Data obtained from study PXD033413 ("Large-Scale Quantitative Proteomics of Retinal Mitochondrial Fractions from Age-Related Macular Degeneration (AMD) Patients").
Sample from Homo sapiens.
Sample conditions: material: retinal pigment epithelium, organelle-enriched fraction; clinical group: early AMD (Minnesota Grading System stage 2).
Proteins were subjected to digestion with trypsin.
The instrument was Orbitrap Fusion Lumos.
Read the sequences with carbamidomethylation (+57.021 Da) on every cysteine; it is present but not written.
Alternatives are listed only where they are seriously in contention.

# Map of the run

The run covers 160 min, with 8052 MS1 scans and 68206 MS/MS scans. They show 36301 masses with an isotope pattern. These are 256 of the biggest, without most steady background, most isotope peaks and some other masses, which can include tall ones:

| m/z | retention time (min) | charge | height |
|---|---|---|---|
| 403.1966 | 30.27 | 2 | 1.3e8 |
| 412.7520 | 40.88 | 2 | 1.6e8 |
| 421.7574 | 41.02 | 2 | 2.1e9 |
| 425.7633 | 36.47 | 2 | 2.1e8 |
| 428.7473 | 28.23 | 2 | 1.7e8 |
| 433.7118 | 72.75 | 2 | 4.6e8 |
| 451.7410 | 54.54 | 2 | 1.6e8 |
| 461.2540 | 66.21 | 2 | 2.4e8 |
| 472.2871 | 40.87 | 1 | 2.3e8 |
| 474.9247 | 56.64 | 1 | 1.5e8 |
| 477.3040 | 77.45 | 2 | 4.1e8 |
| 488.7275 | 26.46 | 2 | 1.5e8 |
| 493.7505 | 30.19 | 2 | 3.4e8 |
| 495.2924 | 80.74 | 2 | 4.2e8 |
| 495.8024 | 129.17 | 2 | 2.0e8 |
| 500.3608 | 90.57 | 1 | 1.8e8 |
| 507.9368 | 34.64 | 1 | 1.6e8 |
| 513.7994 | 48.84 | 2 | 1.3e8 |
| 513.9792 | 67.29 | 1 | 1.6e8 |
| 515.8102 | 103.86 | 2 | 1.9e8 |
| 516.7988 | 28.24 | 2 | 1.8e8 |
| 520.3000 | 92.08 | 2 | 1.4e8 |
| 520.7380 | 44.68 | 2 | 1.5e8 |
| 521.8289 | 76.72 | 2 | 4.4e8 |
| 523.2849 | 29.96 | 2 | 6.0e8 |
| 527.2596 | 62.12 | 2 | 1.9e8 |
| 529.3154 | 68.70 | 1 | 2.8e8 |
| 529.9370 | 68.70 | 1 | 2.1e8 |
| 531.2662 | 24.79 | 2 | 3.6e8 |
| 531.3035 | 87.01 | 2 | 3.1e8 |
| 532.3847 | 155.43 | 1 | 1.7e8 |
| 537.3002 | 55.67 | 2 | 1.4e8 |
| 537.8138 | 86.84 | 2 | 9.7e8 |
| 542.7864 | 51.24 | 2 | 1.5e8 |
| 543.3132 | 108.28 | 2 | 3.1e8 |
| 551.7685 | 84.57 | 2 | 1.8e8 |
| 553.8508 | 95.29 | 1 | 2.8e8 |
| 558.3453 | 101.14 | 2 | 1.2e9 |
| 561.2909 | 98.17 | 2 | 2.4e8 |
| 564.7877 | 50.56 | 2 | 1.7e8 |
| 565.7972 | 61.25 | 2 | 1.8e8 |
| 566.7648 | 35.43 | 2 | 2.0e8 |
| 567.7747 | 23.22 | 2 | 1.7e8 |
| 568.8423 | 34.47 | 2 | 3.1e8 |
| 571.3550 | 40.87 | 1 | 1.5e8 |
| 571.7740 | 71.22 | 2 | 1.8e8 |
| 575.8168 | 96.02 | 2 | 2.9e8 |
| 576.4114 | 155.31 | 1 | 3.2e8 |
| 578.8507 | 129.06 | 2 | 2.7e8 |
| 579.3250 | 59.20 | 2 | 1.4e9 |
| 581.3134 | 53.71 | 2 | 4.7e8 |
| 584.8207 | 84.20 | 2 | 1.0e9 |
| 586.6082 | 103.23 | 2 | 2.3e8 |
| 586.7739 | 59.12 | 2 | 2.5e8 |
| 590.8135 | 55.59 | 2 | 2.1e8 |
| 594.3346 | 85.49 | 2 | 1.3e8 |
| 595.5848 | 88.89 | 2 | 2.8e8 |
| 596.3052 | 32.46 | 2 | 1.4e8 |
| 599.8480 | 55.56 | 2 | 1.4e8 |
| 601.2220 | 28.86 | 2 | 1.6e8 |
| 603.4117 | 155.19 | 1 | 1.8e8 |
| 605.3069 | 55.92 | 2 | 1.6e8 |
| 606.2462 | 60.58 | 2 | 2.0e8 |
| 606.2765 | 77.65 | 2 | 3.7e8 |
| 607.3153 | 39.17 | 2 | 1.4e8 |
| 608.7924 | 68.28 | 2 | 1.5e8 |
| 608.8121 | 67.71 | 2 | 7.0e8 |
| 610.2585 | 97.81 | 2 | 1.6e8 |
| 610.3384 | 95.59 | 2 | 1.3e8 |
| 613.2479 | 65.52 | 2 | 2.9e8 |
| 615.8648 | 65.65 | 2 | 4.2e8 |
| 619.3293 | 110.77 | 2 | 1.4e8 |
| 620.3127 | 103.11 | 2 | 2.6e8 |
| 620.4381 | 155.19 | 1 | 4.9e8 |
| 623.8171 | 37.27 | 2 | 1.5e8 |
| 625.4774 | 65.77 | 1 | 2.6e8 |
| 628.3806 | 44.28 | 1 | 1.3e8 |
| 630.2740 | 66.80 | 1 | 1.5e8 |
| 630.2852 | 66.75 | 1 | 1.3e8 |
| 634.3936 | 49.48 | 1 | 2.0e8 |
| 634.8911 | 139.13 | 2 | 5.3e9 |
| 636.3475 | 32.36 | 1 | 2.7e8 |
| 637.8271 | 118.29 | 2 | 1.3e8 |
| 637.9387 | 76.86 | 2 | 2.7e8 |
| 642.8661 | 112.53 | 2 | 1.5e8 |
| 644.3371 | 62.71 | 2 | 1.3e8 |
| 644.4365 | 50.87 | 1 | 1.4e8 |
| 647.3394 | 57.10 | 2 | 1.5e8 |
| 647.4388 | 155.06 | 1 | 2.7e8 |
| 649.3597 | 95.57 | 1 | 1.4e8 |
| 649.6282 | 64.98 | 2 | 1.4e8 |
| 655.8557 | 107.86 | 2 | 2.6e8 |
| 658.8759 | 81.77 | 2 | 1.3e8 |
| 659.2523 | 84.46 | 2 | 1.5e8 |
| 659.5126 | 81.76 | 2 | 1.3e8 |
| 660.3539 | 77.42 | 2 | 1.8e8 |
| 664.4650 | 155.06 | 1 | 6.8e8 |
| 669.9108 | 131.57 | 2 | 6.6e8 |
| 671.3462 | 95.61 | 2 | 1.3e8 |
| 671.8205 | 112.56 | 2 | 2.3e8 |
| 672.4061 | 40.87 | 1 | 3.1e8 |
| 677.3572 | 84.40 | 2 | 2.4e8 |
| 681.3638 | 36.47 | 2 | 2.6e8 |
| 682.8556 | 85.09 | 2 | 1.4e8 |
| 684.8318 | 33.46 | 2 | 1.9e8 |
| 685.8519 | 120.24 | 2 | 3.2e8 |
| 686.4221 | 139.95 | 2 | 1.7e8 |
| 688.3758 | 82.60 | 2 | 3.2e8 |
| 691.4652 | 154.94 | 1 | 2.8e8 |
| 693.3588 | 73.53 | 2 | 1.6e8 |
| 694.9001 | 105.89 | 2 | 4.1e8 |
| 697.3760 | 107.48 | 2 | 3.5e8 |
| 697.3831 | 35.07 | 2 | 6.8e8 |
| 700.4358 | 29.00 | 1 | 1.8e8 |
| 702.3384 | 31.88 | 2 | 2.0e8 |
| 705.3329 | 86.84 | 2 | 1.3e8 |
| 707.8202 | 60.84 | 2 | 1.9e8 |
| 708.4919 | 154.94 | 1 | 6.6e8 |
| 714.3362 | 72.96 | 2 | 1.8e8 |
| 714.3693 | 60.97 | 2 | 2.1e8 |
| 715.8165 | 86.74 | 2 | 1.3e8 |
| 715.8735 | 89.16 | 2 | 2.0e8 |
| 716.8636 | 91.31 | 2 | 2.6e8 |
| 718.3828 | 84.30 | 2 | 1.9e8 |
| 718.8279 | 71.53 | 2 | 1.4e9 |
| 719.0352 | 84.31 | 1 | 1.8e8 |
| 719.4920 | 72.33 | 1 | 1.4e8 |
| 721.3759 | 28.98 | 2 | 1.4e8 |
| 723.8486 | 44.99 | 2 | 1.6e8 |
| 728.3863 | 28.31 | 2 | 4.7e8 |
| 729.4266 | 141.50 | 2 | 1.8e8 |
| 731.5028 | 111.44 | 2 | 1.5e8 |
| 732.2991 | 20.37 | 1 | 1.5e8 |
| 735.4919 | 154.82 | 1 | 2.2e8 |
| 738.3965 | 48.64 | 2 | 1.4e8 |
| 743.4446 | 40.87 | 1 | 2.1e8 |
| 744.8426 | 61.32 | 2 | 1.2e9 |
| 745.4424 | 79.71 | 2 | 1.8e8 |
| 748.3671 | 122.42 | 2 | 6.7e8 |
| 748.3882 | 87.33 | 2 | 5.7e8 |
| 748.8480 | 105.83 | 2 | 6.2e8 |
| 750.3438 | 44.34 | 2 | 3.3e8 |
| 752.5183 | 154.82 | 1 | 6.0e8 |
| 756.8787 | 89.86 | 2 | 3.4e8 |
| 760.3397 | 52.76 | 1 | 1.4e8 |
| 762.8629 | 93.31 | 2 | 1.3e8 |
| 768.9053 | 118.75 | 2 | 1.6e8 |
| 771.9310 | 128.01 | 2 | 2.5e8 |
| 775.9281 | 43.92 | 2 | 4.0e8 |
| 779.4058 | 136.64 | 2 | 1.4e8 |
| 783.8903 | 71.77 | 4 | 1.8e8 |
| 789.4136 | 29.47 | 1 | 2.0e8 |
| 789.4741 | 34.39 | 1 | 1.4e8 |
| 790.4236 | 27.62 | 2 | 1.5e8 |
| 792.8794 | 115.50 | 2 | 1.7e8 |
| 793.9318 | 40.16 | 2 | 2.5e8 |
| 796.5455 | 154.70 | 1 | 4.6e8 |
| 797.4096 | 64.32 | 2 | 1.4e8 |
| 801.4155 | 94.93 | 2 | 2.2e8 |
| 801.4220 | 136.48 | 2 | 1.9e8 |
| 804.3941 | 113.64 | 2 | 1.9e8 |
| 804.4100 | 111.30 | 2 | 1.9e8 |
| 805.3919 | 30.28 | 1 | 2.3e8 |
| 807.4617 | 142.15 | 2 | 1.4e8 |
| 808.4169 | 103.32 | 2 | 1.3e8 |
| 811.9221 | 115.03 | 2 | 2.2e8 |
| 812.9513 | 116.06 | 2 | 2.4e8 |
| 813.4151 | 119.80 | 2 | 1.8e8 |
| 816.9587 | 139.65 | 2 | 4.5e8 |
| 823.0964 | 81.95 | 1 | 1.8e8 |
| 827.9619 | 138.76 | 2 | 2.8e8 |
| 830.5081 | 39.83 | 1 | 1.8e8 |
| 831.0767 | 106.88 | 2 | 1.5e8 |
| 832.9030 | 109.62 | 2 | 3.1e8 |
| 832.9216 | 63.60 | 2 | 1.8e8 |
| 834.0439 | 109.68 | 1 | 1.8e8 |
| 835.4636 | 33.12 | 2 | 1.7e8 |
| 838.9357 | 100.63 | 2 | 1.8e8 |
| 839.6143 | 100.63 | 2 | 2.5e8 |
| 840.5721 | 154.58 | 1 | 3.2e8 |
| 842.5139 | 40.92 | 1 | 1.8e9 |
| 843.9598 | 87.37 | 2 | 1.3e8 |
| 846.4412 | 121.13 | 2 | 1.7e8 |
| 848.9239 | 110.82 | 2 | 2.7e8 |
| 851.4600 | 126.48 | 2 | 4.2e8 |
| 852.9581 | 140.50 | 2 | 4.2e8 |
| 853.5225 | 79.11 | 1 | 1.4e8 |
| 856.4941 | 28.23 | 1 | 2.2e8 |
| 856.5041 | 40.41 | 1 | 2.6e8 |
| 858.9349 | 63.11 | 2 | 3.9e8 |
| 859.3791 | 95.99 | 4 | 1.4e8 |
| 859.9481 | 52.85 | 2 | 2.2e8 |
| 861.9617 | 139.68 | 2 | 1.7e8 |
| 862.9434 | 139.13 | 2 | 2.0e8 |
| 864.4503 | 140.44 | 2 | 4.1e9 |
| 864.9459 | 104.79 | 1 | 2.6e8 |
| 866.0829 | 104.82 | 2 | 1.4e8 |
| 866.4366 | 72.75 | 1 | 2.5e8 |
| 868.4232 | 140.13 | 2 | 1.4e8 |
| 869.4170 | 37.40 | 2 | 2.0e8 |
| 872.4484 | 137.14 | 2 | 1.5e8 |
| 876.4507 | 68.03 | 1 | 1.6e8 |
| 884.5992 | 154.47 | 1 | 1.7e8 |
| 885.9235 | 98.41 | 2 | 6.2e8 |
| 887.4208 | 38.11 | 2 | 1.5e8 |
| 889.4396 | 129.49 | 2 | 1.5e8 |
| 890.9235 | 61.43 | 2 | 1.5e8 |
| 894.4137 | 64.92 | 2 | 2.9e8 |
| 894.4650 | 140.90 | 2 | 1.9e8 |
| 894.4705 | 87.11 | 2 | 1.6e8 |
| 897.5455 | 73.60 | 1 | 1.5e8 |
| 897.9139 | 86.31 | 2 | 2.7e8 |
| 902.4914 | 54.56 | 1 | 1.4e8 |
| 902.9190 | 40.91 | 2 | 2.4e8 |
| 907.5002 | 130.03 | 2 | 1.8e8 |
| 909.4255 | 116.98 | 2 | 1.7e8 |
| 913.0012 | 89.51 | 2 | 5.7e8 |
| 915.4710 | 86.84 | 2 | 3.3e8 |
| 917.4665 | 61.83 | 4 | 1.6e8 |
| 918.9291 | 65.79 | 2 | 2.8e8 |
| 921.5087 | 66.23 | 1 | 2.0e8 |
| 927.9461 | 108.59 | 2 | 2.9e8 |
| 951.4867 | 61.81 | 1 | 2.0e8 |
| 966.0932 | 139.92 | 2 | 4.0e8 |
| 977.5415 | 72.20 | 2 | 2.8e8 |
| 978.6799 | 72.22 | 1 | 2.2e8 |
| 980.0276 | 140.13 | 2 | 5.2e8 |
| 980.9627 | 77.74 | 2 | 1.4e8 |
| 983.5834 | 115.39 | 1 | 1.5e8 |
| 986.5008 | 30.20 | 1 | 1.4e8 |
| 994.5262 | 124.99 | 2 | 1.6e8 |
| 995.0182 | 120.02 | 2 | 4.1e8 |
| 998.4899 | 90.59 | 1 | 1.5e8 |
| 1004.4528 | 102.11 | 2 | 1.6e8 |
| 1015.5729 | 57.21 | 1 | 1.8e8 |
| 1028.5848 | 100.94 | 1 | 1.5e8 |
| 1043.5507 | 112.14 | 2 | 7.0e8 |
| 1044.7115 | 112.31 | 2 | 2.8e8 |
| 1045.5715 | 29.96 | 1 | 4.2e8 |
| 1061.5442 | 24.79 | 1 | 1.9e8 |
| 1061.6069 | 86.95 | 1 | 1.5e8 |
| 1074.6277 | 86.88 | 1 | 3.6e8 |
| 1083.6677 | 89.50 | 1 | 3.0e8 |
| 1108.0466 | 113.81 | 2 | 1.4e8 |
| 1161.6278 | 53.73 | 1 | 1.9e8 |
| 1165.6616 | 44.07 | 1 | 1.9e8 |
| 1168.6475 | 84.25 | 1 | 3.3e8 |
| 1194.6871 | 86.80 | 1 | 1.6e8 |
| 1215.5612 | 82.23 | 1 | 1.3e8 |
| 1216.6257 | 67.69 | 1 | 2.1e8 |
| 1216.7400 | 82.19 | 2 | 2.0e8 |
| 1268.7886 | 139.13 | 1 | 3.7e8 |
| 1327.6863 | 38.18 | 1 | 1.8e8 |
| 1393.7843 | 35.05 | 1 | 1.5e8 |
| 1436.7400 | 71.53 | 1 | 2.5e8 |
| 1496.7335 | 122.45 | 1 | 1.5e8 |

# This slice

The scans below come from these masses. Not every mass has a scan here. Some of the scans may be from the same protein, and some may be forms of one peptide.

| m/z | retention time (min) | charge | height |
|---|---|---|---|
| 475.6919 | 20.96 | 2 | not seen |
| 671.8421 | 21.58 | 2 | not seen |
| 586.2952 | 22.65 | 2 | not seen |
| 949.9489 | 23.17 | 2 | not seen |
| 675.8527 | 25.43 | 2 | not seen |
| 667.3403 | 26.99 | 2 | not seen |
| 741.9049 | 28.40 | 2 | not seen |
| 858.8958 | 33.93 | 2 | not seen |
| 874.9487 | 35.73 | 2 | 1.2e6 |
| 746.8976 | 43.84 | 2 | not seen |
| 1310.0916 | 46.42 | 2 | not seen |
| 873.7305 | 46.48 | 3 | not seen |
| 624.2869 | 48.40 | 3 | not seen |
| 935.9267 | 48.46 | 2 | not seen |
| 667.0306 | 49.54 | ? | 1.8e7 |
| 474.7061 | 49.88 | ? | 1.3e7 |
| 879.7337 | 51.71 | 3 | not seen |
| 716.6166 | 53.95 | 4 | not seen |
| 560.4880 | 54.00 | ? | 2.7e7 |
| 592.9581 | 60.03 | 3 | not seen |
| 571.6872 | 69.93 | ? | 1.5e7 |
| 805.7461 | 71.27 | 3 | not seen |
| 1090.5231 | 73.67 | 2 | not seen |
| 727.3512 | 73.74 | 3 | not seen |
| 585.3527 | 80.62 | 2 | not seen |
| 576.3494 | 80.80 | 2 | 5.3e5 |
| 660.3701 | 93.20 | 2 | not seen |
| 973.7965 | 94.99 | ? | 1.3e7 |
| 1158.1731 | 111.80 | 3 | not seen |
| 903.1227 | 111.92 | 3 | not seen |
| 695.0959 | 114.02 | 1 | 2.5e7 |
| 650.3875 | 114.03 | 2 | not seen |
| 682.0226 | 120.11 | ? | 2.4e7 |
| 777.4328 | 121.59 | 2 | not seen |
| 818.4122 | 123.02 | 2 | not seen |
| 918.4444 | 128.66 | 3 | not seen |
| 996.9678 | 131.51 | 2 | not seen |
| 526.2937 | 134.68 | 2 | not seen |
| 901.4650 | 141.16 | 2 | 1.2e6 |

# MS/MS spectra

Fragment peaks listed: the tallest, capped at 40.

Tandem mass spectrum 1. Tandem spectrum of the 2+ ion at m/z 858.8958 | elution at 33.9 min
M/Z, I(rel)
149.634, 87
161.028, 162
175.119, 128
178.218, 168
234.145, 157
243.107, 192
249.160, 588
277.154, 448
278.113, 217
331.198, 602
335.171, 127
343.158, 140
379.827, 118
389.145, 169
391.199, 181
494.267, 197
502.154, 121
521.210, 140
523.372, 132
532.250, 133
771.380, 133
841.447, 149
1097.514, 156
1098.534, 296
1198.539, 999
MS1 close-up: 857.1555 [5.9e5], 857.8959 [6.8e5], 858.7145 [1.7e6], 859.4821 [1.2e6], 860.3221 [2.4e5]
Leading candidate: IYNQPSENYNYPSK [firm]
Protein: Transmembrane 6 superfamily member 1 (TM6SF1, Q9BZW5)
Labelled peaks: 234.145 y2; 243.107 int. NQ; 249.160 a2; 277.154 b2; 278.113 int. YN; 331.198 y3; 391.199 b3; 494.267 y4; 1198.539 y10

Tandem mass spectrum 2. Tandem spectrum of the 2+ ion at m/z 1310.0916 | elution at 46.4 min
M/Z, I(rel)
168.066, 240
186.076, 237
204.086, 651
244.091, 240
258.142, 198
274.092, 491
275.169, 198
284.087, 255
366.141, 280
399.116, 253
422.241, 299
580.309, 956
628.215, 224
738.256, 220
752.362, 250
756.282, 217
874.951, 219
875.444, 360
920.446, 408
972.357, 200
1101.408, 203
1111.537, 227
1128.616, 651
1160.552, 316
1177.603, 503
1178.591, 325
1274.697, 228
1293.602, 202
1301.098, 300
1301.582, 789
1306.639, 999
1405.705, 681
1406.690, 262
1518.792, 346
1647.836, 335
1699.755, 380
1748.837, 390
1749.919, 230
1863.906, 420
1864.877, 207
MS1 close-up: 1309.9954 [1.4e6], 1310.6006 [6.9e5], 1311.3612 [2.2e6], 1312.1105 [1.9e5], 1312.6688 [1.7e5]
Leading candidate: D(-18.01)GEDQTQDTELVETRPAGDGTFQK [tentative] / DGE(-18.01)DQTQDTELVETRPAGDGTFQK [speculative] / DGED(-18.01)QTQDTELVETRPAGDGTFQK [speculative]
Protein: HLA class I histocompatibility antigen, A alpha chain (HLA-A, P04439) (or a close relative)
Labelled peaks (top candidate): 258.142 y2-NH3; 275.169 y2; 284.087 b3; 399.116 b4; 422.241 y3; 580.309 y5; 628.215 b6; 738.256 b7-H2O; 752.362 y7; 756.282 b7; 874.951 y16 2+; 875.444 y16 2+ isotope; 920.446 y9; 972.357 b9; 1101.408 b10; 1160.552 y11-NH3; 1177.603 y11; 1301.098 prec-H2O 2+; 1301.582 prec-NH3 2+; 1306.639 y12; 1405.705 y13; 1518.792 y14; 1647.836 y15; 1699.755 b15; 1863.906 y17

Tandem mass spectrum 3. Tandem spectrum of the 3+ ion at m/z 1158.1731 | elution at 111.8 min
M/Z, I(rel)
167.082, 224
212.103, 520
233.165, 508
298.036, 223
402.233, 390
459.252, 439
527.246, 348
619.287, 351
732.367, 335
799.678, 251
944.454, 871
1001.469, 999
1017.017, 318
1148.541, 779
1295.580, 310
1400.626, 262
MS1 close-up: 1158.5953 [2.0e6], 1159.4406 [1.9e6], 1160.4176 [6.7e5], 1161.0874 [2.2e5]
Leading candidate: LFPNSLDQTDMHGDSEYNIM(+15.99)FGPDICGPGTK [good]
Protein: Calreticulin (CALR, P27797)
Labelled peaks: 212.103 int. PN; 233.165 a2; 402.233 y4; 459.252 y5; 527.246 int. PNSLD; 619.287 y6; 732.367 y7; 944.454 y9; 1001.469 y10; 1148.541 y11; 1295.580 y12

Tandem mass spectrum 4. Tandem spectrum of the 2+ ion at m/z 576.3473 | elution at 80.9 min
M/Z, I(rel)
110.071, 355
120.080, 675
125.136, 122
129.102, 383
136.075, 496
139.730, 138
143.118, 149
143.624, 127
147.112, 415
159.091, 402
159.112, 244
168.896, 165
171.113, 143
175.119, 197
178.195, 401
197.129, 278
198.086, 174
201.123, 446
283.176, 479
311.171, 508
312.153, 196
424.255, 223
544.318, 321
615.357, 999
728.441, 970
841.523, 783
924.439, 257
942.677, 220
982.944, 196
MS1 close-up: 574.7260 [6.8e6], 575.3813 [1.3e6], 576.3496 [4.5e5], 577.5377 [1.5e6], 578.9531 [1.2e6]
Leading candidate: NT(-18.01)LLIAGLQAR [good]
Protein: Dolichyl-diphosphooligosaccharide--protein glycosyltransferase 48 kDa subunit (DDOST, P39656)
Labelled peaks: 143.118 int. GL-CO; 171.113 int. GL; 175.119 y1; 197.129 int. T(-18.01)L; 198.086 b2; 283.176 a3; 311.171 b3; 424.255 b4; 544.318 y5; 615.357 y6; 728.441 y7; 841.523 y8

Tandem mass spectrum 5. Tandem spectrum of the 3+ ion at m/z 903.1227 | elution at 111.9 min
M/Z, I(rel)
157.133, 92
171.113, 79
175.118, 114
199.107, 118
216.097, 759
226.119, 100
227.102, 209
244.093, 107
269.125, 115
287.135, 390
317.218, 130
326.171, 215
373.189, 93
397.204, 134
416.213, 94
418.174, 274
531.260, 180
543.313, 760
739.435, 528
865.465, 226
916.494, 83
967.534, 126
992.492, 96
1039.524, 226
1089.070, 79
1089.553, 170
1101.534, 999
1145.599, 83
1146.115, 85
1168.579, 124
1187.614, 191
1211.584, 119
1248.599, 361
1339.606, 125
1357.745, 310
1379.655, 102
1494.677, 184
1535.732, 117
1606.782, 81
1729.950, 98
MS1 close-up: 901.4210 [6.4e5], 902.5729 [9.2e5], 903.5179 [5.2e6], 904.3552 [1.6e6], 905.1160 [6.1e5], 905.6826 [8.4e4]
Leading candidate: NTAMLVCSTPQFPHGVIDPVPEVAK [good]
Protein: Sphingosine-1-phosphate lyase 1 (SGPL1, O95470)
Labelled peaks: 171.113 int. VA; 199.107 int. TP; 216.097 b2; 226.119 int. PQ; 227.102 int. PE; 269.125 b3-H2O; 287.135 b3; 317.218 y3; 326.171 int. IDP; 373.189 int. LVC; 418.174 b4; 531.260 b5; 543.313 y5; 739.435 y7; 865.465 y16 2+; 1039.524 y19 2+; 1145.599 y21 2+; 1357.745 y13

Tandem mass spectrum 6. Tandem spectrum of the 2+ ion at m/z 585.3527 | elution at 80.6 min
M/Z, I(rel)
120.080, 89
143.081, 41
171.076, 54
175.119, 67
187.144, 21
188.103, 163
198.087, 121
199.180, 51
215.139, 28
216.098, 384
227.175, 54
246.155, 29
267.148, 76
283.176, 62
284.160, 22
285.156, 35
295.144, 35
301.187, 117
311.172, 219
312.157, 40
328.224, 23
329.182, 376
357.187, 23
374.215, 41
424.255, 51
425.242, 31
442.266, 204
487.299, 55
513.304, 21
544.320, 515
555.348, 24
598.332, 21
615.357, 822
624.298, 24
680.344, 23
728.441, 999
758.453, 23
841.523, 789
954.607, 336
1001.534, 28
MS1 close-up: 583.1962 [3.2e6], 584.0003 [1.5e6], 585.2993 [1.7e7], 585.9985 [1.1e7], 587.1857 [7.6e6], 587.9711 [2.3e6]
Against scan 4, the neutral mass is about 18.01 Da heavier. The peaks in common include that scan's y1, y5, y6, y7 and y8. Moved by the same mass: scan 4's b2 to 216.098, b3 to 329.182, b4 to 442.266.
Leading candidate: NTLLIAGLQAR [firm]
Protein: Dolichyl-diphosphooligosaccharide--protein glycosyltransferase 48 kDa subunit (DDOST, P39656)
Labelled peaks: 175.119 y1; 187.144 int. TL-CO; 188.103 a2; 198.087 b2-H2O; 199.180 int. LL-CO; 215.139 int. TL; 216.098 b2; 227.175 int. LL; 246.155 y2; 301.187 a3; 311.172 b3-H2O; 312.157 b3-NH3; 328.224 int. TLL; 329.182 b3; 357.187 y3-NH3; 374.215 y3; 424.255 b4-H2O; 425.242 b4-NH3; 442.266 b4; 487.299 y4; 544.320 y5; 555.348 b5; 598.332 y6-NH3; 615.357 y6; 728.441 y7; 841.523 y8; 954.607 y9

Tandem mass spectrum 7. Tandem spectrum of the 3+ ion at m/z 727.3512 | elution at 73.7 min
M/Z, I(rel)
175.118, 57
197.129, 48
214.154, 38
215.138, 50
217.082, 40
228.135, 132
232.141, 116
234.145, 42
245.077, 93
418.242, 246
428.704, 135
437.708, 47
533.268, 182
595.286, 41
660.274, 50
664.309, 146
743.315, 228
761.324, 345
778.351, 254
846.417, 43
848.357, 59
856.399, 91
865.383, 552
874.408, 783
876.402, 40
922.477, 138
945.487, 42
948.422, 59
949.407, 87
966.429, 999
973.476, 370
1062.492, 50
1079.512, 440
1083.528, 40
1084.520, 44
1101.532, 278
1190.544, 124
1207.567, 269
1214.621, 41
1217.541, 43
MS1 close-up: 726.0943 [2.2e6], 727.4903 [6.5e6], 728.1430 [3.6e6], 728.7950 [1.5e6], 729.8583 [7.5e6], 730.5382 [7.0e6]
Leading candidate: KACNDATLVQITSNMDSVGR [firm]
Protein: Guanine nucleotide-binding protein subunit beta-4 (GNB4, Q9HAV0)
Labelled peaks: 175.118 y1; 197.129 int. TL-H2O; 215.138 int. TL; 228.135 int. VQ; 232.141 y2; 418.242 y4; 428.704 b8-H2O 2+; 437.708 b8 2+; 533.268 y5; 595.286 y11-H2O 2+; 660.274 b6; 664.309 y6; 743.315 b7-H2O; 761.324 b7; 778.351 y7; 846.417 a8; 848.357 y8-NH3; 856.399 b8-H2O; 865.383 y8; 874.408 b8; 945.487 a9; 948.422 y9-H2O; 949.407 y9-NH3; 966.429 y9; 973.476 b9; 1062.492 y10-NH3; 1079.512 y10; 1083.528 b10-H2O; 1084.520 b10-NH3; 1101.532 b10; 1190.544 y11-NH3; 1207.567 y11; 1214.621 b11

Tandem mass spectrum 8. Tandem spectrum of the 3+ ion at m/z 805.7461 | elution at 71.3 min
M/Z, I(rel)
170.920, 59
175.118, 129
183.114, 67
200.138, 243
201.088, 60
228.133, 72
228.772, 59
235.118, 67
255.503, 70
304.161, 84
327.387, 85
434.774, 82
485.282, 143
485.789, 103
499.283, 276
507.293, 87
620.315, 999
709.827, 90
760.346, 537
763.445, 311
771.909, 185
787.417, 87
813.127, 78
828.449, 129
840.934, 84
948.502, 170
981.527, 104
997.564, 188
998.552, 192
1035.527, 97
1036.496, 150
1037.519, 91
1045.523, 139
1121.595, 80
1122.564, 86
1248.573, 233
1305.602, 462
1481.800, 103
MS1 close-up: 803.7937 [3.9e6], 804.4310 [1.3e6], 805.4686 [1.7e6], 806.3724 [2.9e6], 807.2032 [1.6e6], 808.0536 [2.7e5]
Leading candidate: AEVPRPIPHIGPDYIPTEEER [firm]
Protein: OCIA domain-containing protein 1 (OCIAD1, Q9NX40)
Labelled peaks: 175.118 y1; 201.088 b2; 235.118 int. PH; 304.161 y2; 499.283 b9 2+; 760.346 y6; 763.445 b7; 771.909 b14 2+; 828.449 b15 2+; 997.564 b9; 1036.496 y8; 1248.573 y10; 1305.602 y11

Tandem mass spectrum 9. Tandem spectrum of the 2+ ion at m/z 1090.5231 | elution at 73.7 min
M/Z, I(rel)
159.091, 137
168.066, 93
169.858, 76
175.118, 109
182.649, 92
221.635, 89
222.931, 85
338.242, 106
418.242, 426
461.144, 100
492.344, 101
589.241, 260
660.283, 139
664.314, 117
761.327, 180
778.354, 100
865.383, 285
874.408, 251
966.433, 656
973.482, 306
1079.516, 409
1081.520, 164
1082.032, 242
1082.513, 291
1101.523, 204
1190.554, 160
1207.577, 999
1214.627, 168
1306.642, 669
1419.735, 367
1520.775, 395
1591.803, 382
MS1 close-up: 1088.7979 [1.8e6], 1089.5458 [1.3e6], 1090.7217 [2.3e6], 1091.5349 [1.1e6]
Same neutral mass as scan 7, at another charge and at about the same time. The peaks in common include scan 7's y1, y4, y6, y7, y8, y9, y10 and y11.
Leading candidate: KACNDATLVQITSNMDSVGR [firm]
Protein: Guanine nucleotide-binding protein subunit beta-4 (GNB4, Q9HAV0)
Labelled peaks: 175.118 y1; 418.242 y4; 461.144 int. ACND; 589.241 b5; 660.283 b6; 664.314 y6; 761.327 b7; 778.354 y7; 865.383 y8; 874.408 b8; 966.433 y9; 973.482 b9; 1079.516 y10; 1081.520 prec-H2O 2+; 1101.523 b10; 1190.554 y11-NH3; 1207.577 y11; 1214.627 b11; 1306.642 y12; 1419.735 y13; 1520.775 y14; 1591.803 y15

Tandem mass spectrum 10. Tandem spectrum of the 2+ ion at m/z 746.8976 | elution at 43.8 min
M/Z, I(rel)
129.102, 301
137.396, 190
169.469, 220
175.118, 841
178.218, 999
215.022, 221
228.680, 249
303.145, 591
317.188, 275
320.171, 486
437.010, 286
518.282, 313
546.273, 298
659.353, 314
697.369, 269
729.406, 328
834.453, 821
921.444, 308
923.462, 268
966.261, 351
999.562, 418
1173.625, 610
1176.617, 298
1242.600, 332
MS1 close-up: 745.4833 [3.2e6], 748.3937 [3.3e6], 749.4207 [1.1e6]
Leading candidate: YRPELPPPPEAAR [good]
Protein: Ankyrin repeat domain-containing protein 33B (ANKRD33B, A6NCL7)
Labelled peaks: 175.118 y1; 303.145 b2-NH3; 317.188 y3; 320.171 b2; 546.273 b4; 659.353 b5; 834.453 y8; 1173.625 y11; 1176.617 b10

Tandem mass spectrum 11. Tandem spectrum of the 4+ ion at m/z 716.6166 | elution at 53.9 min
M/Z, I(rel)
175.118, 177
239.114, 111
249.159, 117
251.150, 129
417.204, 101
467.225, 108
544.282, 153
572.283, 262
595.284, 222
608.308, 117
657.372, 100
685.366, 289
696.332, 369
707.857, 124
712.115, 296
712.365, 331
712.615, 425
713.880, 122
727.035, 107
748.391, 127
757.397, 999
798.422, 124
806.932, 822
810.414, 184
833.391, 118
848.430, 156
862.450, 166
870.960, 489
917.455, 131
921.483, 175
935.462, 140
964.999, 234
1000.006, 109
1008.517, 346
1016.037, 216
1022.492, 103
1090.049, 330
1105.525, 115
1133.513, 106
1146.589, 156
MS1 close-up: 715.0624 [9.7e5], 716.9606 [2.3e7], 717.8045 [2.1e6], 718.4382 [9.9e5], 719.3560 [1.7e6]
Leading candidate: LGYTHLYSSTQVSVRPLQHTQYER [firm]
Protein: Dolichyl-diphosphooligosaccharide--protein glycosyltransferase 48 kDa subunit (DDOST, P39656)
Labelled peaks: 175.118 y1; 239.114 int. TH; 251.150 int. HL; 467.225 y3; 572.283 b5; 595.284 y4; 657.372 a6; 685.366 b6; 696.332 y5; 712.115 prec-H2O 4+; 712.365 prec-NH3 4+; 712.615 prec-NH3 4+ isotope; 713.880 y11 2+; 727.035 y18 3+; 748.391 y12-H2O 2+; 757.397 y12 2+; 798.422 y13-NH3 2+; 806.932 y13 2+; 810.414 y20 3+; 833.391 y6; 848.430 b7; 862.450 y14-NH3 2+; 870.960 y14 2+; 917.455 y23 3+; 921.483 y15 2+; 935.462 b8; 964.999 y16 2+; 1000.006 y17-NH3 2+; 1008.517 y17 2+; 1016.037 b18 2+; 1022.492 b9; 1090.049 y18 2+; 1105.525 b10-H2O; 1146.589 y19 2+

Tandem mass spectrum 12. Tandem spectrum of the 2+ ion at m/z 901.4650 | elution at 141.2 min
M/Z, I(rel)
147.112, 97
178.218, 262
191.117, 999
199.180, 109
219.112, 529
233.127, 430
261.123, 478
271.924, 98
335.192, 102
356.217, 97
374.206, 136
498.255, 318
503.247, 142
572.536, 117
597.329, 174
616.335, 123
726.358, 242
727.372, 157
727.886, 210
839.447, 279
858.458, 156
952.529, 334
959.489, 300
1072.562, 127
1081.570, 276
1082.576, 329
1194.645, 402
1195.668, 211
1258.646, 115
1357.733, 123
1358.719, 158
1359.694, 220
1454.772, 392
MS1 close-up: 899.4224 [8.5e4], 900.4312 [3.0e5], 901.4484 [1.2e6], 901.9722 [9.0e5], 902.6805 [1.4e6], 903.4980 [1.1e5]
Leading candidate: AFEPYLEILEVYSTK [firm]
Protein: Sphingosine-1-phosphate lyase 1 (SGPL1, O95470)
Labelled peaks: 147.112 y1; 191.117 a2; 219.112 b2; 233.127 int. PY-CO; 261.123 int. PY; 335.192 y3; 356.217 int. LEI; 374.206 int. PYL; 498.255 y4; 503.247 int. EPYL; 597.329 y5; 616.335 int. PYLEI; 726.358 y6; 727.886 y12 2+; 839.447 y7; 952.529 y8; 1081.570 y9; 1082.576 y9 isotope; 1194.645 y10; 1357.733 y11; 1454.772 y12

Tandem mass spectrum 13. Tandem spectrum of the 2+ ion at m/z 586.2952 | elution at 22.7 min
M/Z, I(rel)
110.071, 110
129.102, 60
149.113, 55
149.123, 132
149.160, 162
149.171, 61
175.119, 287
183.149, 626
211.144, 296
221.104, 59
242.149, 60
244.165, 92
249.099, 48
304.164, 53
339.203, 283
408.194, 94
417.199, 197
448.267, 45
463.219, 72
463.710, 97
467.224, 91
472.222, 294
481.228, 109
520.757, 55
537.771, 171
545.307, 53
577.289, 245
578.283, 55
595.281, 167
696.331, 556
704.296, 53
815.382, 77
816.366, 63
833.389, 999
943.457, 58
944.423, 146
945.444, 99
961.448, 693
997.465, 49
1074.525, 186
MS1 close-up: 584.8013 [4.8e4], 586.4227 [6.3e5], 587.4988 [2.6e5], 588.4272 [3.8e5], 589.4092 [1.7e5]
Relative to scan 11, this peptide measures about 1691.86 Da lighter. Shared peaks include scan 11's y1, y3, y4, y5 and y6.
Leading candidate: PLQHTQYER [firm]
Protein: Dolichyl-diphosphooligosaccharide--protein glycosyltransferase 48 kDa subunit (DDOST, P39656)
Labelled peaks: 110.071 imm H; 175.119 y1; 183.149 a2; 211.144 b2; 242.149 int. LQ; 304.164 y2; 339.203 b3; 408.194 y6-H2O 2+; 417.199 y6 2+; 467.224 y3; 472.222 y7-H2O 2+; 481.228 y7 2+; 537.771 y8 2+; 577.289 prec-H2O 2+; 595.281 y4; 696.331 y5; 815.382 y6-H2O; 816.366 y6-NH3; 833.389 y6; 944.423 y7-NH3; 961.448 y7; 997.465 b8; 1074.525 y8

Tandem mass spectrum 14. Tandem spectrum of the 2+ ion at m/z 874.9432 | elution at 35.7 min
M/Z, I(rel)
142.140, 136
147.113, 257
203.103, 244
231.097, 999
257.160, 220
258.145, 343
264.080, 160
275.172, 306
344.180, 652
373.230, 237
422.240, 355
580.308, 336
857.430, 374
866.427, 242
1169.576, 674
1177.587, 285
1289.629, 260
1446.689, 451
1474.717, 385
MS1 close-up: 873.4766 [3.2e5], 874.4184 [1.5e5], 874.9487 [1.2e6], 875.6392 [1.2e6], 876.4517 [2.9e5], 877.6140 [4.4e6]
Leading candidate: TELVETRPAGDGTFQK [good]
Protein: HLA class I histocompatibility antigen, A alpha chain (HLA-A, P04439) (or a close relative)
Labelled peaks: 147.113 y1; 203.103 a2; 231.097 b2; 257.160 y2-H2O; 258.145 y2-NH3; 275.172 y2; 344.180 b3; 422.240 y3; 580.308 y5; 866.427 prec-NH3 2+; 1169.576 b11; 1177.587 y11; 1474.717 b14

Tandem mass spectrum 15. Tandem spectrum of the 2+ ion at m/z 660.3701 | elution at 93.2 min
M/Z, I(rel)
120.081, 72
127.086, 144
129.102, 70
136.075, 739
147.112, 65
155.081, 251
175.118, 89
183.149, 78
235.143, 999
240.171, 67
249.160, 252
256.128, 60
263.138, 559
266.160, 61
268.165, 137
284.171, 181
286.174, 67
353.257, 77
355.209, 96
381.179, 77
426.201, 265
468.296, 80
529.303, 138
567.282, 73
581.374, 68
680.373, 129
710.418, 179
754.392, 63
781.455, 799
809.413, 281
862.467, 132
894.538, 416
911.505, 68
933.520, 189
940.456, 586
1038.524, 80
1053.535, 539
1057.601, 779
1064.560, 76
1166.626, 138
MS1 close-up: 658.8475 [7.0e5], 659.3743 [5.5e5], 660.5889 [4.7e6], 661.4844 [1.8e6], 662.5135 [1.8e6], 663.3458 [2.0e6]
Leading candidate: YVYIAELLAHK [firm]
Protein: Serum paraoxonase/arylesterase 1 (PON1, P27169)
Labelled peaks: 129.102 y1-H2O; 136.075 imm Y; 147.112 y1; 235.143 a2; 263.138 b2; 266.160 y2-H2O; 284.171 y2; 355.209 y3; 426.201 b3; 468.296 y4; 529.303 y9 2+; 581.374 y5; 710.418 y6; 781.455 y7; 894.538 y8; 1057.601 y9

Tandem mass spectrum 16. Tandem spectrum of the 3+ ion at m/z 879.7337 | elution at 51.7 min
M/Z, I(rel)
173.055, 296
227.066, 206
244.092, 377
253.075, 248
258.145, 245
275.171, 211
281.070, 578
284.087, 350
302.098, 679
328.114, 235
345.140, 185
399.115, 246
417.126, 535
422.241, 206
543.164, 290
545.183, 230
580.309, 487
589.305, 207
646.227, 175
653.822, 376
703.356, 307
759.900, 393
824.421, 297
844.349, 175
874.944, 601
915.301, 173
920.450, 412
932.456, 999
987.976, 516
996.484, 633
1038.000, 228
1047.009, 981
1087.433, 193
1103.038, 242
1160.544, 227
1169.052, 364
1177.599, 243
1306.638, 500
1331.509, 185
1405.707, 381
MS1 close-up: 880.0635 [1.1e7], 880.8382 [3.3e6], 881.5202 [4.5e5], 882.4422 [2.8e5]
Compared with scan 14, the neutral mass is about 888.31 Da heavier. Shared peaks include that scan's y2, y3, y5 and y11.
Leading candidate: DGEDQTQDTELVETRPAGDGTFQK [firm]
Protein: HLA class I histocompatibility antigen, A alpha chain (HLA-A, P04439) (or a close relative)
Labelled peaks: 173.055 b2; 244.092 int. DQ; 258.145 y2-NH3; 275.171 y2; 284.087 b3-H2O; 302.098 b3; 345.140 int. DQT; 399.115 b4-H2O; 417.126 b4; 422.241 y3; 545.183 b5; 580.309 y5; 589.305 y11 2+; 646.227 b6; 653.822 y12 2+; 703.356 y13 2+; 759.900 y14 2+; 824.421 y15 2+; 874.944 y16 2+; 920.450 y9; 932.456 y17 2+; 987.976 y18-NH3 2+; 996.484 y18 2+; 1038.000 y19-H2O 2+; 1047.009 y19 2+; 1177.599 y11; 1306.638 y12; 1405.707 y13

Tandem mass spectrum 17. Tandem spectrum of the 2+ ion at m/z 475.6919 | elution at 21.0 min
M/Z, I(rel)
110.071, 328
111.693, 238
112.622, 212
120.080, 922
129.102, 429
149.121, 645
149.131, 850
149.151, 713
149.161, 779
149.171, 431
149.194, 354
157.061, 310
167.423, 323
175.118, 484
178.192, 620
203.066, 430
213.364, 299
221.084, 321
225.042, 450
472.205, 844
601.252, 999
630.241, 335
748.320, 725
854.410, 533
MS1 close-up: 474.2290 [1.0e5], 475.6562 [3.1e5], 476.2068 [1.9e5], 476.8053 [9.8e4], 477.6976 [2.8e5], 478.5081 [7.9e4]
Leading candidate: SDFECHR [firm]
Protein: Protein disulfide isomerase CRELD1 (CRELD1, Q96HD1)
Labelled peaks: 110.071 imm H; 120.080 imm F; 175.118 y1; 203.066 b2; 472.205 y3; 601.252 y4; 748.320 y5

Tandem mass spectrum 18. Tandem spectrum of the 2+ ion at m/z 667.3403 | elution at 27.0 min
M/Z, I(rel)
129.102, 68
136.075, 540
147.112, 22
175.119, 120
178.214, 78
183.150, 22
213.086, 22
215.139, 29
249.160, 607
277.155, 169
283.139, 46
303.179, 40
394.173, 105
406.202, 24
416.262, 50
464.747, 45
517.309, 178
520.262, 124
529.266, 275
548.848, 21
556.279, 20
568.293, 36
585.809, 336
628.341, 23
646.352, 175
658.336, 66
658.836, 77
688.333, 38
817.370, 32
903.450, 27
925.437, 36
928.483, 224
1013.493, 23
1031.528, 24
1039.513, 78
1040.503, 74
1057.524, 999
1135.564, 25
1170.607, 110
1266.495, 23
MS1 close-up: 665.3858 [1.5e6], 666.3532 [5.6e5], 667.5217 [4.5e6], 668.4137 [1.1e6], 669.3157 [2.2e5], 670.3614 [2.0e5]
Leading candidate: YLEN(-17.03)GKETLQR [fair]
Protein: HLA class I histocompatibility antigen, A alpha chain (HLA-A, P04439) (or a close relative), if the peptide is right
Labelled peaks: 136.075 imm Y; 175.119 y1; 215.139 int. TL; 249.160 a2; 277.155 b2; 283.139 int. N(-17.03)GK; 303.179 y2; 406.202 b3; 416.262 y3; 464.747 y8 2+; 517.309 y4; 520.262 y9-H2O 2+; 529.266 y9 2+; 585.809 y10 2+; 628.341 y5-H2O; 646.352 y5; 658.336 prec-H2O 2+; 658.836 prec-H2O 2+ isotope; 688.333 b6; 817.370 b7; 928.483 y8; 1013.493 b9-H2O; 1039.513 y9-H2O; 1040.503 y9-NH3; 1057.524 y9; 1170.607 y10

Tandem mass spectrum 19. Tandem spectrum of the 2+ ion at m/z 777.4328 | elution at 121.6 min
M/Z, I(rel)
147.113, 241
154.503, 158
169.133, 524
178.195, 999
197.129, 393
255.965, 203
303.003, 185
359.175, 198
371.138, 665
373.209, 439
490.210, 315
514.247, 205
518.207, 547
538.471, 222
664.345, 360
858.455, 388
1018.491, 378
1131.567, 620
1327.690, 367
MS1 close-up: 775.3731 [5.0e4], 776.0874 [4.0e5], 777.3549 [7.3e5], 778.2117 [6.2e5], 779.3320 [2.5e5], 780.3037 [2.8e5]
Leading candidate: ILPVLCGLTVDPEK [good]
Protein: N-terminal kinase-like protein (SCYL1, Q96KG9)
Labelled peaks: 147.113 y1; 373.209 y3; 664.345 y12 2+; 858.455 y8; 1018.491 y9; 1131.567 y10; 1327.690 y12

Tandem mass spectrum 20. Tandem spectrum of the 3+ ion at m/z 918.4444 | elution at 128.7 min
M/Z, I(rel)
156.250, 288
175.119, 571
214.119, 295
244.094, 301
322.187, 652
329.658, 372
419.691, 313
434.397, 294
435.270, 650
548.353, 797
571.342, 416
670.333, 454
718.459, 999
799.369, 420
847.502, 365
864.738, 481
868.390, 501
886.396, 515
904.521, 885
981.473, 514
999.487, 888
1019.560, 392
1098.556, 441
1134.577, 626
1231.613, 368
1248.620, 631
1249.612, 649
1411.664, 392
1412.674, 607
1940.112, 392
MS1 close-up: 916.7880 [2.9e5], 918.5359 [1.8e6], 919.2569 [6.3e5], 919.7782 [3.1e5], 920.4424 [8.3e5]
Leading candidate: none found

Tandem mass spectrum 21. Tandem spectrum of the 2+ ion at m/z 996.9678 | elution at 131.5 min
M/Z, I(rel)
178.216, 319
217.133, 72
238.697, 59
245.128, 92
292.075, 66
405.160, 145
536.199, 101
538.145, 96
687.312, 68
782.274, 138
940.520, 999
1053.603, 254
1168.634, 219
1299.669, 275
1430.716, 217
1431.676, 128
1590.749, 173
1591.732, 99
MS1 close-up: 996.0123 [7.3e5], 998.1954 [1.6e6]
Leading candidate: GTPFCMMDLPAQEIINR [good]
Protein: Retinal guanylyl cyclase 2 (GUCY2F, P51841)
Labelled peaks: 217.133 int. PF-CO; 245.128 int. PF; 405.160 int. PFC; 536.199 int. PFCM; 538.145 int. CMMD; 940.520 y8; 1053.603 y9; 1168.634 y10; 1299.669 y11; 1430.716 y12; 1590.749 y13

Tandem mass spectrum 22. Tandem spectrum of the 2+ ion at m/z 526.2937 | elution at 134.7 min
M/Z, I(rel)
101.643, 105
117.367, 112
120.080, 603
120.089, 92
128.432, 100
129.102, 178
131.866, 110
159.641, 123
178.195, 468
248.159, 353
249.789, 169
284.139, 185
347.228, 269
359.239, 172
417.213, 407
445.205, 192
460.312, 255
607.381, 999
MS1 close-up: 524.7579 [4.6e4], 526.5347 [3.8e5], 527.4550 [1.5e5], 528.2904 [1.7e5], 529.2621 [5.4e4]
Leading candidate: (-17.03)-QSFVFIVTK [firm]
Protein: Phosphopantothenate--cysteine ligase (PPCS, Q9HAB8)
Labelled peaks: 120.080 imm F; 129.102 y1-H2O; 248.159 y2; 347.228 y3; 417.213 a4; 445.205 b4; 460.312 y4; 607.381 y5

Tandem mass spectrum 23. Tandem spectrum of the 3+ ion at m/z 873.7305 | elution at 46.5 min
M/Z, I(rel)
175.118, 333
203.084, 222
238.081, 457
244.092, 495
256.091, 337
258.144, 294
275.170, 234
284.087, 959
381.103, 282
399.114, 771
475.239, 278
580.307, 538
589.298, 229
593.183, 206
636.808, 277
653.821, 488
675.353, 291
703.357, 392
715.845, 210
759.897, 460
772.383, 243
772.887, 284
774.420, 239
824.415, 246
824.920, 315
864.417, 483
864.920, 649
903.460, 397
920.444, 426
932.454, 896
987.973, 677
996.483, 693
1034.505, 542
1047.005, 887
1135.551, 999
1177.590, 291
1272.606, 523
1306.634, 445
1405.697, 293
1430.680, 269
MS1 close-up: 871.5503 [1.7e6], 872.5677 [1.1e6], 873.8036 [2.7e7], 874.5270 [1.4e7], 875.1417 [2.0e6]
Compared with scan 16, the neutral mass is about 18.01 Da lighter. Shared peaks include scan 16's y12 2+, y13, y13 2+, y14 2+, y15 2+, y17 2+, y18 2+ and y19 2+. Moved by the same mass: that scan's b3 to 284.087, b4 to 399.114.
Leading candidate: D(-18.01)GEDQTQDTELVETRPAGDGTFQK [tentative] / DGE(-18.01)DQTQDTELVETRPAGDGTFQK [speculative] / DGED(-18.01)QTQDTELVETRPAGDGTFQK [speculative]
Protein: HLA class I histocompatibility antigen, A alpha chain (HLA-A, P04439) (or a close relative)
Labelled peaks (top candidate): 244.092 int. DQ; 256.091 a3; 258.144 y2-NH3; 275.170 y2; 284.087 b3; 381.103 b4-H2O; 399.114 b4; 580.307 y5; 589.298 y11 2+; 653.821 y12 2+; 703.357 y13 2+; 759.897 y14 2+; 824.415 y15 2+; 824.920 y15 2+ isotope; 920.444 y9; 932.454 y17 2+; 987.973 y18-NH3 2+; 996.483 y18 2+; 1047.005 y19 2+; 1177.590 y11; 1306.634 y12; 1405.697 y13

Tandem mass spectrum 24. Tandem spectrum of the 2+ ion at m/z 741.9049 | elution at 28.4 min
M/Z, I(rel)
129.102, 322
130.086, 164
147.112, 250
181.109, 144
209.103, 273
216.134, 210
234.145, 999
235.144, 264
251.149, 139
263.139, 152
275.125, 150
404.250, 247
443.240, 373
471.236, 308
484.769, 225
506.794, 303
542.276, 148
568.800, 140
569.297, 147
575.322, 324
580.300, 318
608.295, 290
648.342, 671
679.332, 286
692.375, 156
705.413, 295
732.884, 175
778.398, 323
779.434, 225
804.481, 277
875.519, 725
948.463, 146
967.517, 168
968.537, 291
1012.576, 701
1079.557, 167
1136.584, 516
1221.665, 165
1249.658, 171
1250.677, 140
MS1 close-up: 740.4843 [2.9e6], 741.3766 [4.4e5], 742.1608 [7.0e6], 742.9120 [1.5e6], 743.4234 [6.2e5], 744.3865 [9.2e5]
Leading candidate: VYAHHAVSTLGISK [firm]
Protein: Inactive hydroxysteroid dehydrogenase-like protein 1 (HSDL1, Q3SXM5)
Labelled peaks: 129.102 y1-H2O; 130.086 y1-NH3; 147.112 y1; 181.109 int. AH-CO; 209.103 int. AH; 216.134 y2-H2O; 234.145 y2; 235.144 a2; 263.139 b2; 275.125 int. HH; 404.250 y4; 443.240 a4; 471.236 b4; 506.794 y10 2+; 568.800 b11 2+; 569.297 b11 2+ isotope; 575.322 y11 2+; 580.300 a5; 608.295 b5; 679.332 b6; 692.375 y13 2+; 705.413 y7; 778.398 b7; 804.481 y8; 875.519 y9; 948.463 b9-H2O; 1012.576 y10; 1079.557 b10; 1136.584 b11; 1221.665 a12; 1249.658 b12

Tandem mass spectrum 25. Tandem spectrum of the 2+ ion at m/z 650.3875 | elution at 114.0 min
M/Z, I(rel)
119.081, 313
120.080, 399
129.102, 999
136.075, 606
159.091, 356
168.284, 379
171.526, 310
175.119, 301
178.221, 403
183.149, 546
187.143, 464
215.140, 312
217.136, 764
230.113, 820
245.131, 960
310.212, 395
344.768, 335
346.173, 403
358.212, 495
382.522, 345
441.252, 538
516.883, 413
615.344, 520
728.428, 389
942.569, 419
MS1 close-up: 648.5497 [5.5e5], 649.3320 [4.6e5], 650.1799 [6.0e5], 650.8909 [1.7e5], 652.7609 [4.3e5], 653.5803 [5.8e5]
Leading candidate: MLITILGTVKPN [firm]
Protein: Galectin-3 (LGALS3, P17931)
Labelled peaks: 187.143 int. IT-CO; 215.140 int. IT; 217.136 a2; 230.113 y2; 245.131 b2; 358.212 b3; 441.252 b4-H2O; 615.344 y6; 728.428 y7; 942.569 b9

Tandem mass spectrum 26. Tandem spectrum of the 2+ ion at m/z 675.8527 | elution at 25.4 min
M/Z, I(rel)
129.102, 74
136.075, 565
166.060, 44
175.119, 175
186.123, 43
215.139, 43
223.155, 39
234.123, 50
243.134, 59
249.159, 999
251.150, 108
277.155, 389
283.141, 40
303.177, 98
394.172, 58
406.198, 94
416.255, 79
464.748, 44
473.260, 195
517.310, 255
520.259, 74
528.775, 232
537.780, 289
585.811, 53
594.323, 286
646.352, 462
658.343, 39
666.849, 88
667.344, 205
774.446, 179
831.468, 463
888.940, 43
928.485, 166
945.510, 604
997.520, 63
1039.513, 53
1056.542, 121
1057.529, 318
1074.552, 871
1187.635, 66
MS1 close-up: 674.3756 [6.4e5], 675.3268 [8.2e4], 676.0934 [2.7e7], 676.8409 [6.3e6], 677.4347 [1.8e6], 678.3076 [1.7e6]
Leading candidate: YLENGKETLQR [firm]
Protein: HLA class I histocompatibility antigen, A alpha chain (HLA-A, P04439) (or a close relative)
Labelled peaks: 136.075 imm Y; 175.119 y1; 186.123 int. GK; 215.139 int. TL; 243.134 int. LE; 249.159 a2; 277.155 b2; 303.177 y2; 406.198 b3; 464.748 y8-NH3 2+; 473.260 y8 2+; 517.310 y4; 528.775 y9-H2O 2+; 537.780 y9 2+; 585.811 y10-NH3 2+; 594.323 y10 2+; 646.352 y5; 666.849 prec-H2O 2+; 667.344 prec-NH3 2+; 774.446 y6; 831.468 y7; 928.485 y8-NH3; 945.510 y8; 1056.542 y9-H2O; 1057.529 y9-NH3; 1074.552 y9; 1187.635 y10

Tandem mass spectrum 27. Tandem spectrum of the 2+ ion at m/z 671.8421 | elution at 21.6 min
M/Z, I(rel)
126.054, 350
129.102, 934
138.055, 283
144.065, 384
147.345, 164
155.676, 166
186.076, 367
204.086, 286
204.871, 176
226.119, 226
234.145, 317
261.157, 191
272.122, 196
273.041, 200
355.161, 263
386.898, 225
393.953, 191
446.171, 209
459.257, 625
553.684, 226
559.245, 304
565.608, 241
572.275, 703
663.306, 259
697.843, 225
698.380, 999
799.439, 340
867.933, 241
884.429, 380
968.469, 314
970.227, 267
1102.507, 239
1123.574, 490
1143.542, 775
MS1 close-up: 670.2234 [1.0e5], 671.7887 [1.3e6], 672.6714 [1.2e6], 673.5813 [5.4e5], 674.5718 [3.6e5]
Leading candidate: KAPSCTPAAPQSK [good]
Protein: Leucine-rich repeat, immunoglobulin-like domain and transmembrane domain-containing protein 2 (LRIT2, A6NDA9)
Labelled peaks: 129.102 y1-H2O; 234.145 y2; 446.171 int. PSCT; 459.257 y4; 572.275 y11 2+; 698.380 y7; 799.439 y8; 884.429 b9; 1143.542 y11

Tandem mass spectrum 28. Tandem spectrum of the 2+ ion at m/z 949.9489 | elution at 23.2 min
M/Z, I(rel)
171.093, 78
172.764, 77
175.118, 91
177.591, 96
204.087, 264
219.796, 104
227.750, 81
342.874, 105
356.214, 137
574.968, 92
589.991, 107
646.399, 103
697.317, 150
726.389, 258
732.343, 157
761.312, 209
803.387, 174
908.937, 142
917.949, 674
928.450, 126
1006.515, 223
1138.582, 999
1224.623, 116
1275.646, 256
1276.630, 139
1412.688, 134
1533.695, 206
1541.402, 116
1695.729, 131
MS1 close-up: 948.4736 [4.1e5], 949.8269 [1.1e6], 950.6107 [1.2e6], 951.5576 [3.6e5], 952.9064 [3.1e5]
Leading candidate: THM(+15.99)THHPISDHEATLR [good]
Protein: HLA class I histocompatibility antigen, A alpha chain (HLA-A, P04439) (or a close relative)
Labelled peaks: 175.118 y1; 697.317 b6-CH4SO; 726.389 y6; 761.312 b6; 917.949 prec-CH4SO 2+; 928.450 y8; 1138.582 y10; 1275.646 y11; 1412.688 y12

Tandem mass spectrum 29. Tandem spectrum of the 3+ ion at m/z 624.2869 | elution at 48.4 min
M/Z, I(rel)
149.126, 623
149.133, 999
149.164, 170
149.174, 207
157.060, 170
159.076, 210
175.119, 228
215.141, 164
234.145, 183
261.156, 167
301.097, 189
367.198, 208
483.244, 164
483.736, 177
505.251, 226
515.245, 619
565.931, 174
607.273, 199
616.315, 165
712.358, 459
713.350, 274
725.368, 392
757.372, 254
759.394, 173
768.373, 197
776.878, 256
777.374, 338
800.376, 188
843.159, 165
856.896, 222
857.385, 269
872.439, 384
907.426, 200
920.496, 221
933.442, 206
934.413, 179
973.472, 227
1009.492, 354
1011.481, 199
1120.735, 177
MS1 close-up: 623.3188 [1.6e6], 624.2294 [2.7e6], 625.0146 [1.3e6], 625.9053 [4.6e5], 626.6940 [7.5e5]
Leading candidate: ASCESDVLHFTSTTTSK [good]
Protein: Insulin-like growth factor 1 receptor (IGF1R, P08069)
Labelled peaks: 159.076 b2; 234.145 y2; 301.097 b3-H2O; 505.251 y9 2+; 712.358 y13 2+; 725.368 y7; 768.373 y14-NH3 2+; 776.878 y14 2+; 777.374 y14 2+ isotope; 856.896 y15 2+; 872.439 y8; 1009.492 y9

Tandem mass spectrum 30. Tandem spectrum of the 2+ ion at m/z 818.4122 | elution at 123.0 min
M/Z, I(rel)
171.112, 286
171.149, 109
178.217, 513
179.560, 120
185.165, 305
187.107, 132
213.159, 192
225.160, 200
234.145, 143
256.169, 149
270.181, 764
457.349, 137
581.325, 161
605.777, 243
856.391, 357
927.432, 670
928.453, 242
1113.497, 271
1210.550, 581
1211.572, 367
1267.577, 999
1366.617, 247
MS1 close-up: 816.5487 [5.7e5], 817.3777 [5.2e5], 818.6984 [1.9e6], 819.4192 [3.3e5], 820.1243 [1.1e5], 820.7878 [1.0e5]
Leading candidate: IGVVGPWACDSLFSK [firm]
Protein: Retinal guanylyl cyclase 2 (GUCY2F, P51841)
Labelled peaks: 171.112 b2; 234.145 y2; 270.181 b3; 581.325 y5; 605.777 y10 2+; 856.391 y7; 927.432 y8; 1113.497 y9; 1210.550 y10; 1267.577 y11

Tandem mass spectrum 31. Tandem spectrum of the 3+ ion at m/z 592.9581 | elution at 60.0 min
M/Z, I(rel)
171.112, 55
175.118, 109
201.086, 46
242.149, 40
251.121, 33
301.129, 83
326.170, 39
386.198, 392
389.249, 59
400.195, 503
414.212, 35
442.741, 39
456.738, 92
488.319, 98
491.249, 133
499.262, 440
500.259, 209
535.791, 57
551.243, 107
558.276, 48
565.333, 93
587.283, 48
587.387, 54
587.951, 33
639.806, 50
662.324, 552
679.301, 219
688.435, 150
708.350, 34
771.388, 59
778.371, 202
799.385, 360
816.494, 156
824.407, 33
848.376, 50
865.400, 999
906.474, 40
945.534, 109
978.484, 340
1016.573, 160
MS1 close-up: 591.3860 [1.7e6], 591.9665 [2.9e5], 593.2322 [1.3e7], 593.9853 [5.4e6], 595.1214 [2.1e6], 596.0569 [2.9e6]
Leading candidate: NRLDYHISVQNMMR [firm]
Protein: ATP synthase peripheral stalk subunit b, mitochondrial (ATP5PB, P24539)
Labelled peaks: 175.118 y1; 301.129 int. YH; 400.195 b6 2+; 414.212 int. YHI; 456.738 b7 2+; 491.249 b8-H2O 2+; 499.262 b4; 551.243 y4; 558.276 y9 2+; 587.283 prec-NH3 3+; 639.806 y10 2+; 662.324 b5; 679.301 y5; 771.388 a6; 778.371 y6; 799.385 b6; 848.376 y7-NH3; 865.400 y7; 978.484 y8

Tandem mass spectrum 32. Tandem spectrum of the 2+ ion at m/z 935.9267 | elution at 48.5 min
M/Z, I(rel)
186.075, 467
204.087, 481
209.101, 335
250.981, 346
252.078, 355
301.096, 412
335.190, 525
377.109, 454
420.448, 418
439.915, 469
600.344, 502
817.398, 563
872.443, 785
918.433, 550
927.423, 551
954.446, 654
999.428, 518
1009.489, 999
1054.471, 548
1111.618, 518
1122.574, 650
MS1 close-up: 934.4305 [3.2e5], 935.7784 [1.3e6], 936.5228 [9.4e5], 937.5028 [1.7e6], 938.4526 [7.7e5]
Leading candidate: ASCESDVLHFTSTTTSK [good]
Protein: Insulin-like growth factor 1 receptor (IGF1R, P08069)
Labelled peaks: 301.096 b3-H2O; 335.190 y3; 377.109 int. SCE; 872.443 y8; 927.423 prec-NH3 2+; 999.428 b9; 1009.489 y9; 1122.574 y10

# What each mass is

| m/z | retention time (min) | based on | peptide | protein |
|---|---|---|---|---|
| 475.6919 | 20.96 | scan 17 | SDFECHR | CRELD1 |
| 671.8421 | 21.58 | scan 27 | KAPSCTPAAPQSK | LRIT2 |
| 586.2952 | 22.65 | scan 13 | PLQHTQYER | DDOST |
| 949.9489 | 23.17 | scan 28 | THM(+15.99)THHPISDHEATLR | HLA-A (or a close relative) |
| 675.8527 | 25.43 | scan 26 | YLENGKETLQR | HLA-A (or a close relative) |
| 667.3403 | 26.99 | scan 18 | YLEN(-17.03)GKETLQR (uncertain) | HLA-A (or a close relative), if the peptide is right |
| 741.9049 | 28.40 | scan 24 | VYAHHAVSTLGISK | HSDL1 |
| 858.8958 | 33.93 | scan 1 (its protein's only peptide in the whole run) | IYNQPSENYNYPSK | TM6SF1 (rests on one peptide) |
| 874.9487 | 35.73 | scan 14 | TELVETRPAGDGTFQK | HLA-A (or a close relative) |
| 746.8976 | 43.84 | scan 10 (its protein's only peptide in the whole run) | YRPELPPPPEAAR | ANKRD33B (rests on one peptide) |
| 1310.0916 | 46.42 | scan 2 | D(-18.01)GEDQTQDTELVETRPAGDGTFQK (site uncertain) | HLA-A (or a close relative) |
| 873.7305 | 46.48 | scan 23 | D(-18.01)GEDQTQDTELVETRPAGDGTFQK (site uncertain) | HLA-A (or a close relative) |
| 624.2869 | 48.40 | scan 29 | ASCESDVLHFTSTTTSK | IGF1R |
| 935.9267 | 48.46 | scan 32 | ASCESDVLHFTSTTTSK | IGF1R |
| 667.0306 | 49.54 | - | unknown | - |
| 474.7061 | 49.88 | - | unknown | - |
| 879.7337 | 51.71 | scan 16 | DGEDQTQDTELVETRPAGDGTFQK | HLA-A (or a close relative) |
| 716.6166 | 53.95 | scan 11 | LGYTHLYSSTQVSVRPLQHTQYER | DDOST |
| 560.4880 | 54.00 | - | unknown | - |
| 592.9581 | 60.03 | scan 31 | NRLDYHISVQNMMR | ATP5PB |
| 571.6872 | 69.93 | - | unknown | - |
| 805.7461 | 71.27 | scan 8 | AEVPRPIPHIGPDYIPTEEER | OCIAD1 |
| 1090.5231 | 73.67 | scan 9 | KACNDATLVQITSNMDSVGR | GNB4 |
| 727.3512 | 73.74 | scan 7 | KACNDATLVQITSNMDSVGR | GNB4 |
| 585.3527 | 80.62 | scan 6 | NTLLIAGLQAR | DDOST |
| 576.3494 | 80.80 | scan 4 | NT(-18.01)LLIAGLQAR | DDOST |
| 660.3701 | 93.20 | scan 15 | YVYIAELLAHK | PON1 |
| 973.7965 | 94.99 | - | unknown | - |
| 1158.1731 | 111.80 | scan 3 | LFPNSLDQTDMHGDSEYNIM(+15.99)FGPDICGPGTK | CALR |
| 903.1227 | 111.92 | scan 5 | NTAMLVCSTPQFPHGVIDPVPEVAK | SGPL1 |
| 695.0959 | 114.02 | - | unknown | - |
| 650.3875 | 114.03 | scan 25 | MLITILGTVKPN | LGALS3 |
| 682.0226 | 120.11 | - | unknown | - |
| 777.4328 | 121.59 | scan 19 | ILPVLCGLTVDPEK | SCYL1 |
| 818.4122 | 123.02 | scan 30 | IGVVGPWACDSLFSK | GUCY2F |
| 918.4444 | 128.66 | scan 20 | unknown | - |
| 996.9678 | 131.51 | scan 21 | GTPFCMMDLPAQEIINR | GUCY2F |
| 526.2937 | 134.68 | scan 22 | (-17.03)-QSFVFIVTK | PPCS |
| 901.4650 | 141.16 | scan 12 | AFEPYLEILEVYSTK | SGPL1 |

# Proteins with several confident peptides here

- Scans 2, 14, 16, 23, 26 and 28: 4 peptides of HLA class I histocompatibility antigen, A alpha chain (HLA-A, P04439). These scans cover residues 195-205, 211-226 and 244-267 of its 365 residues. Each could also come from a close relative. Scan 18 may belong here too.
- Scans 4, 6, 11 and 13: 3 peptides of Dolichyl-diphosphooligosaccharide--protein glycosyltransferase 48 kDa subunit (DDOST, P39656). These scans cover residues 240-250 and 397-420 of its 456 residues.
- Scans 5 and 12: 2 peptides of Sphingosine-1-phosphate lyase 1 (SGPL1, O95470). These scans cover residues 11-25 and 279-303 of its 568 residues.
- Scans 21 and 30: 2 peptides of Retinal guanylyl cyclase 2 (GUCY2F, P51841). These scans cover residues 55-69 and 747-763 of its 1108 residues.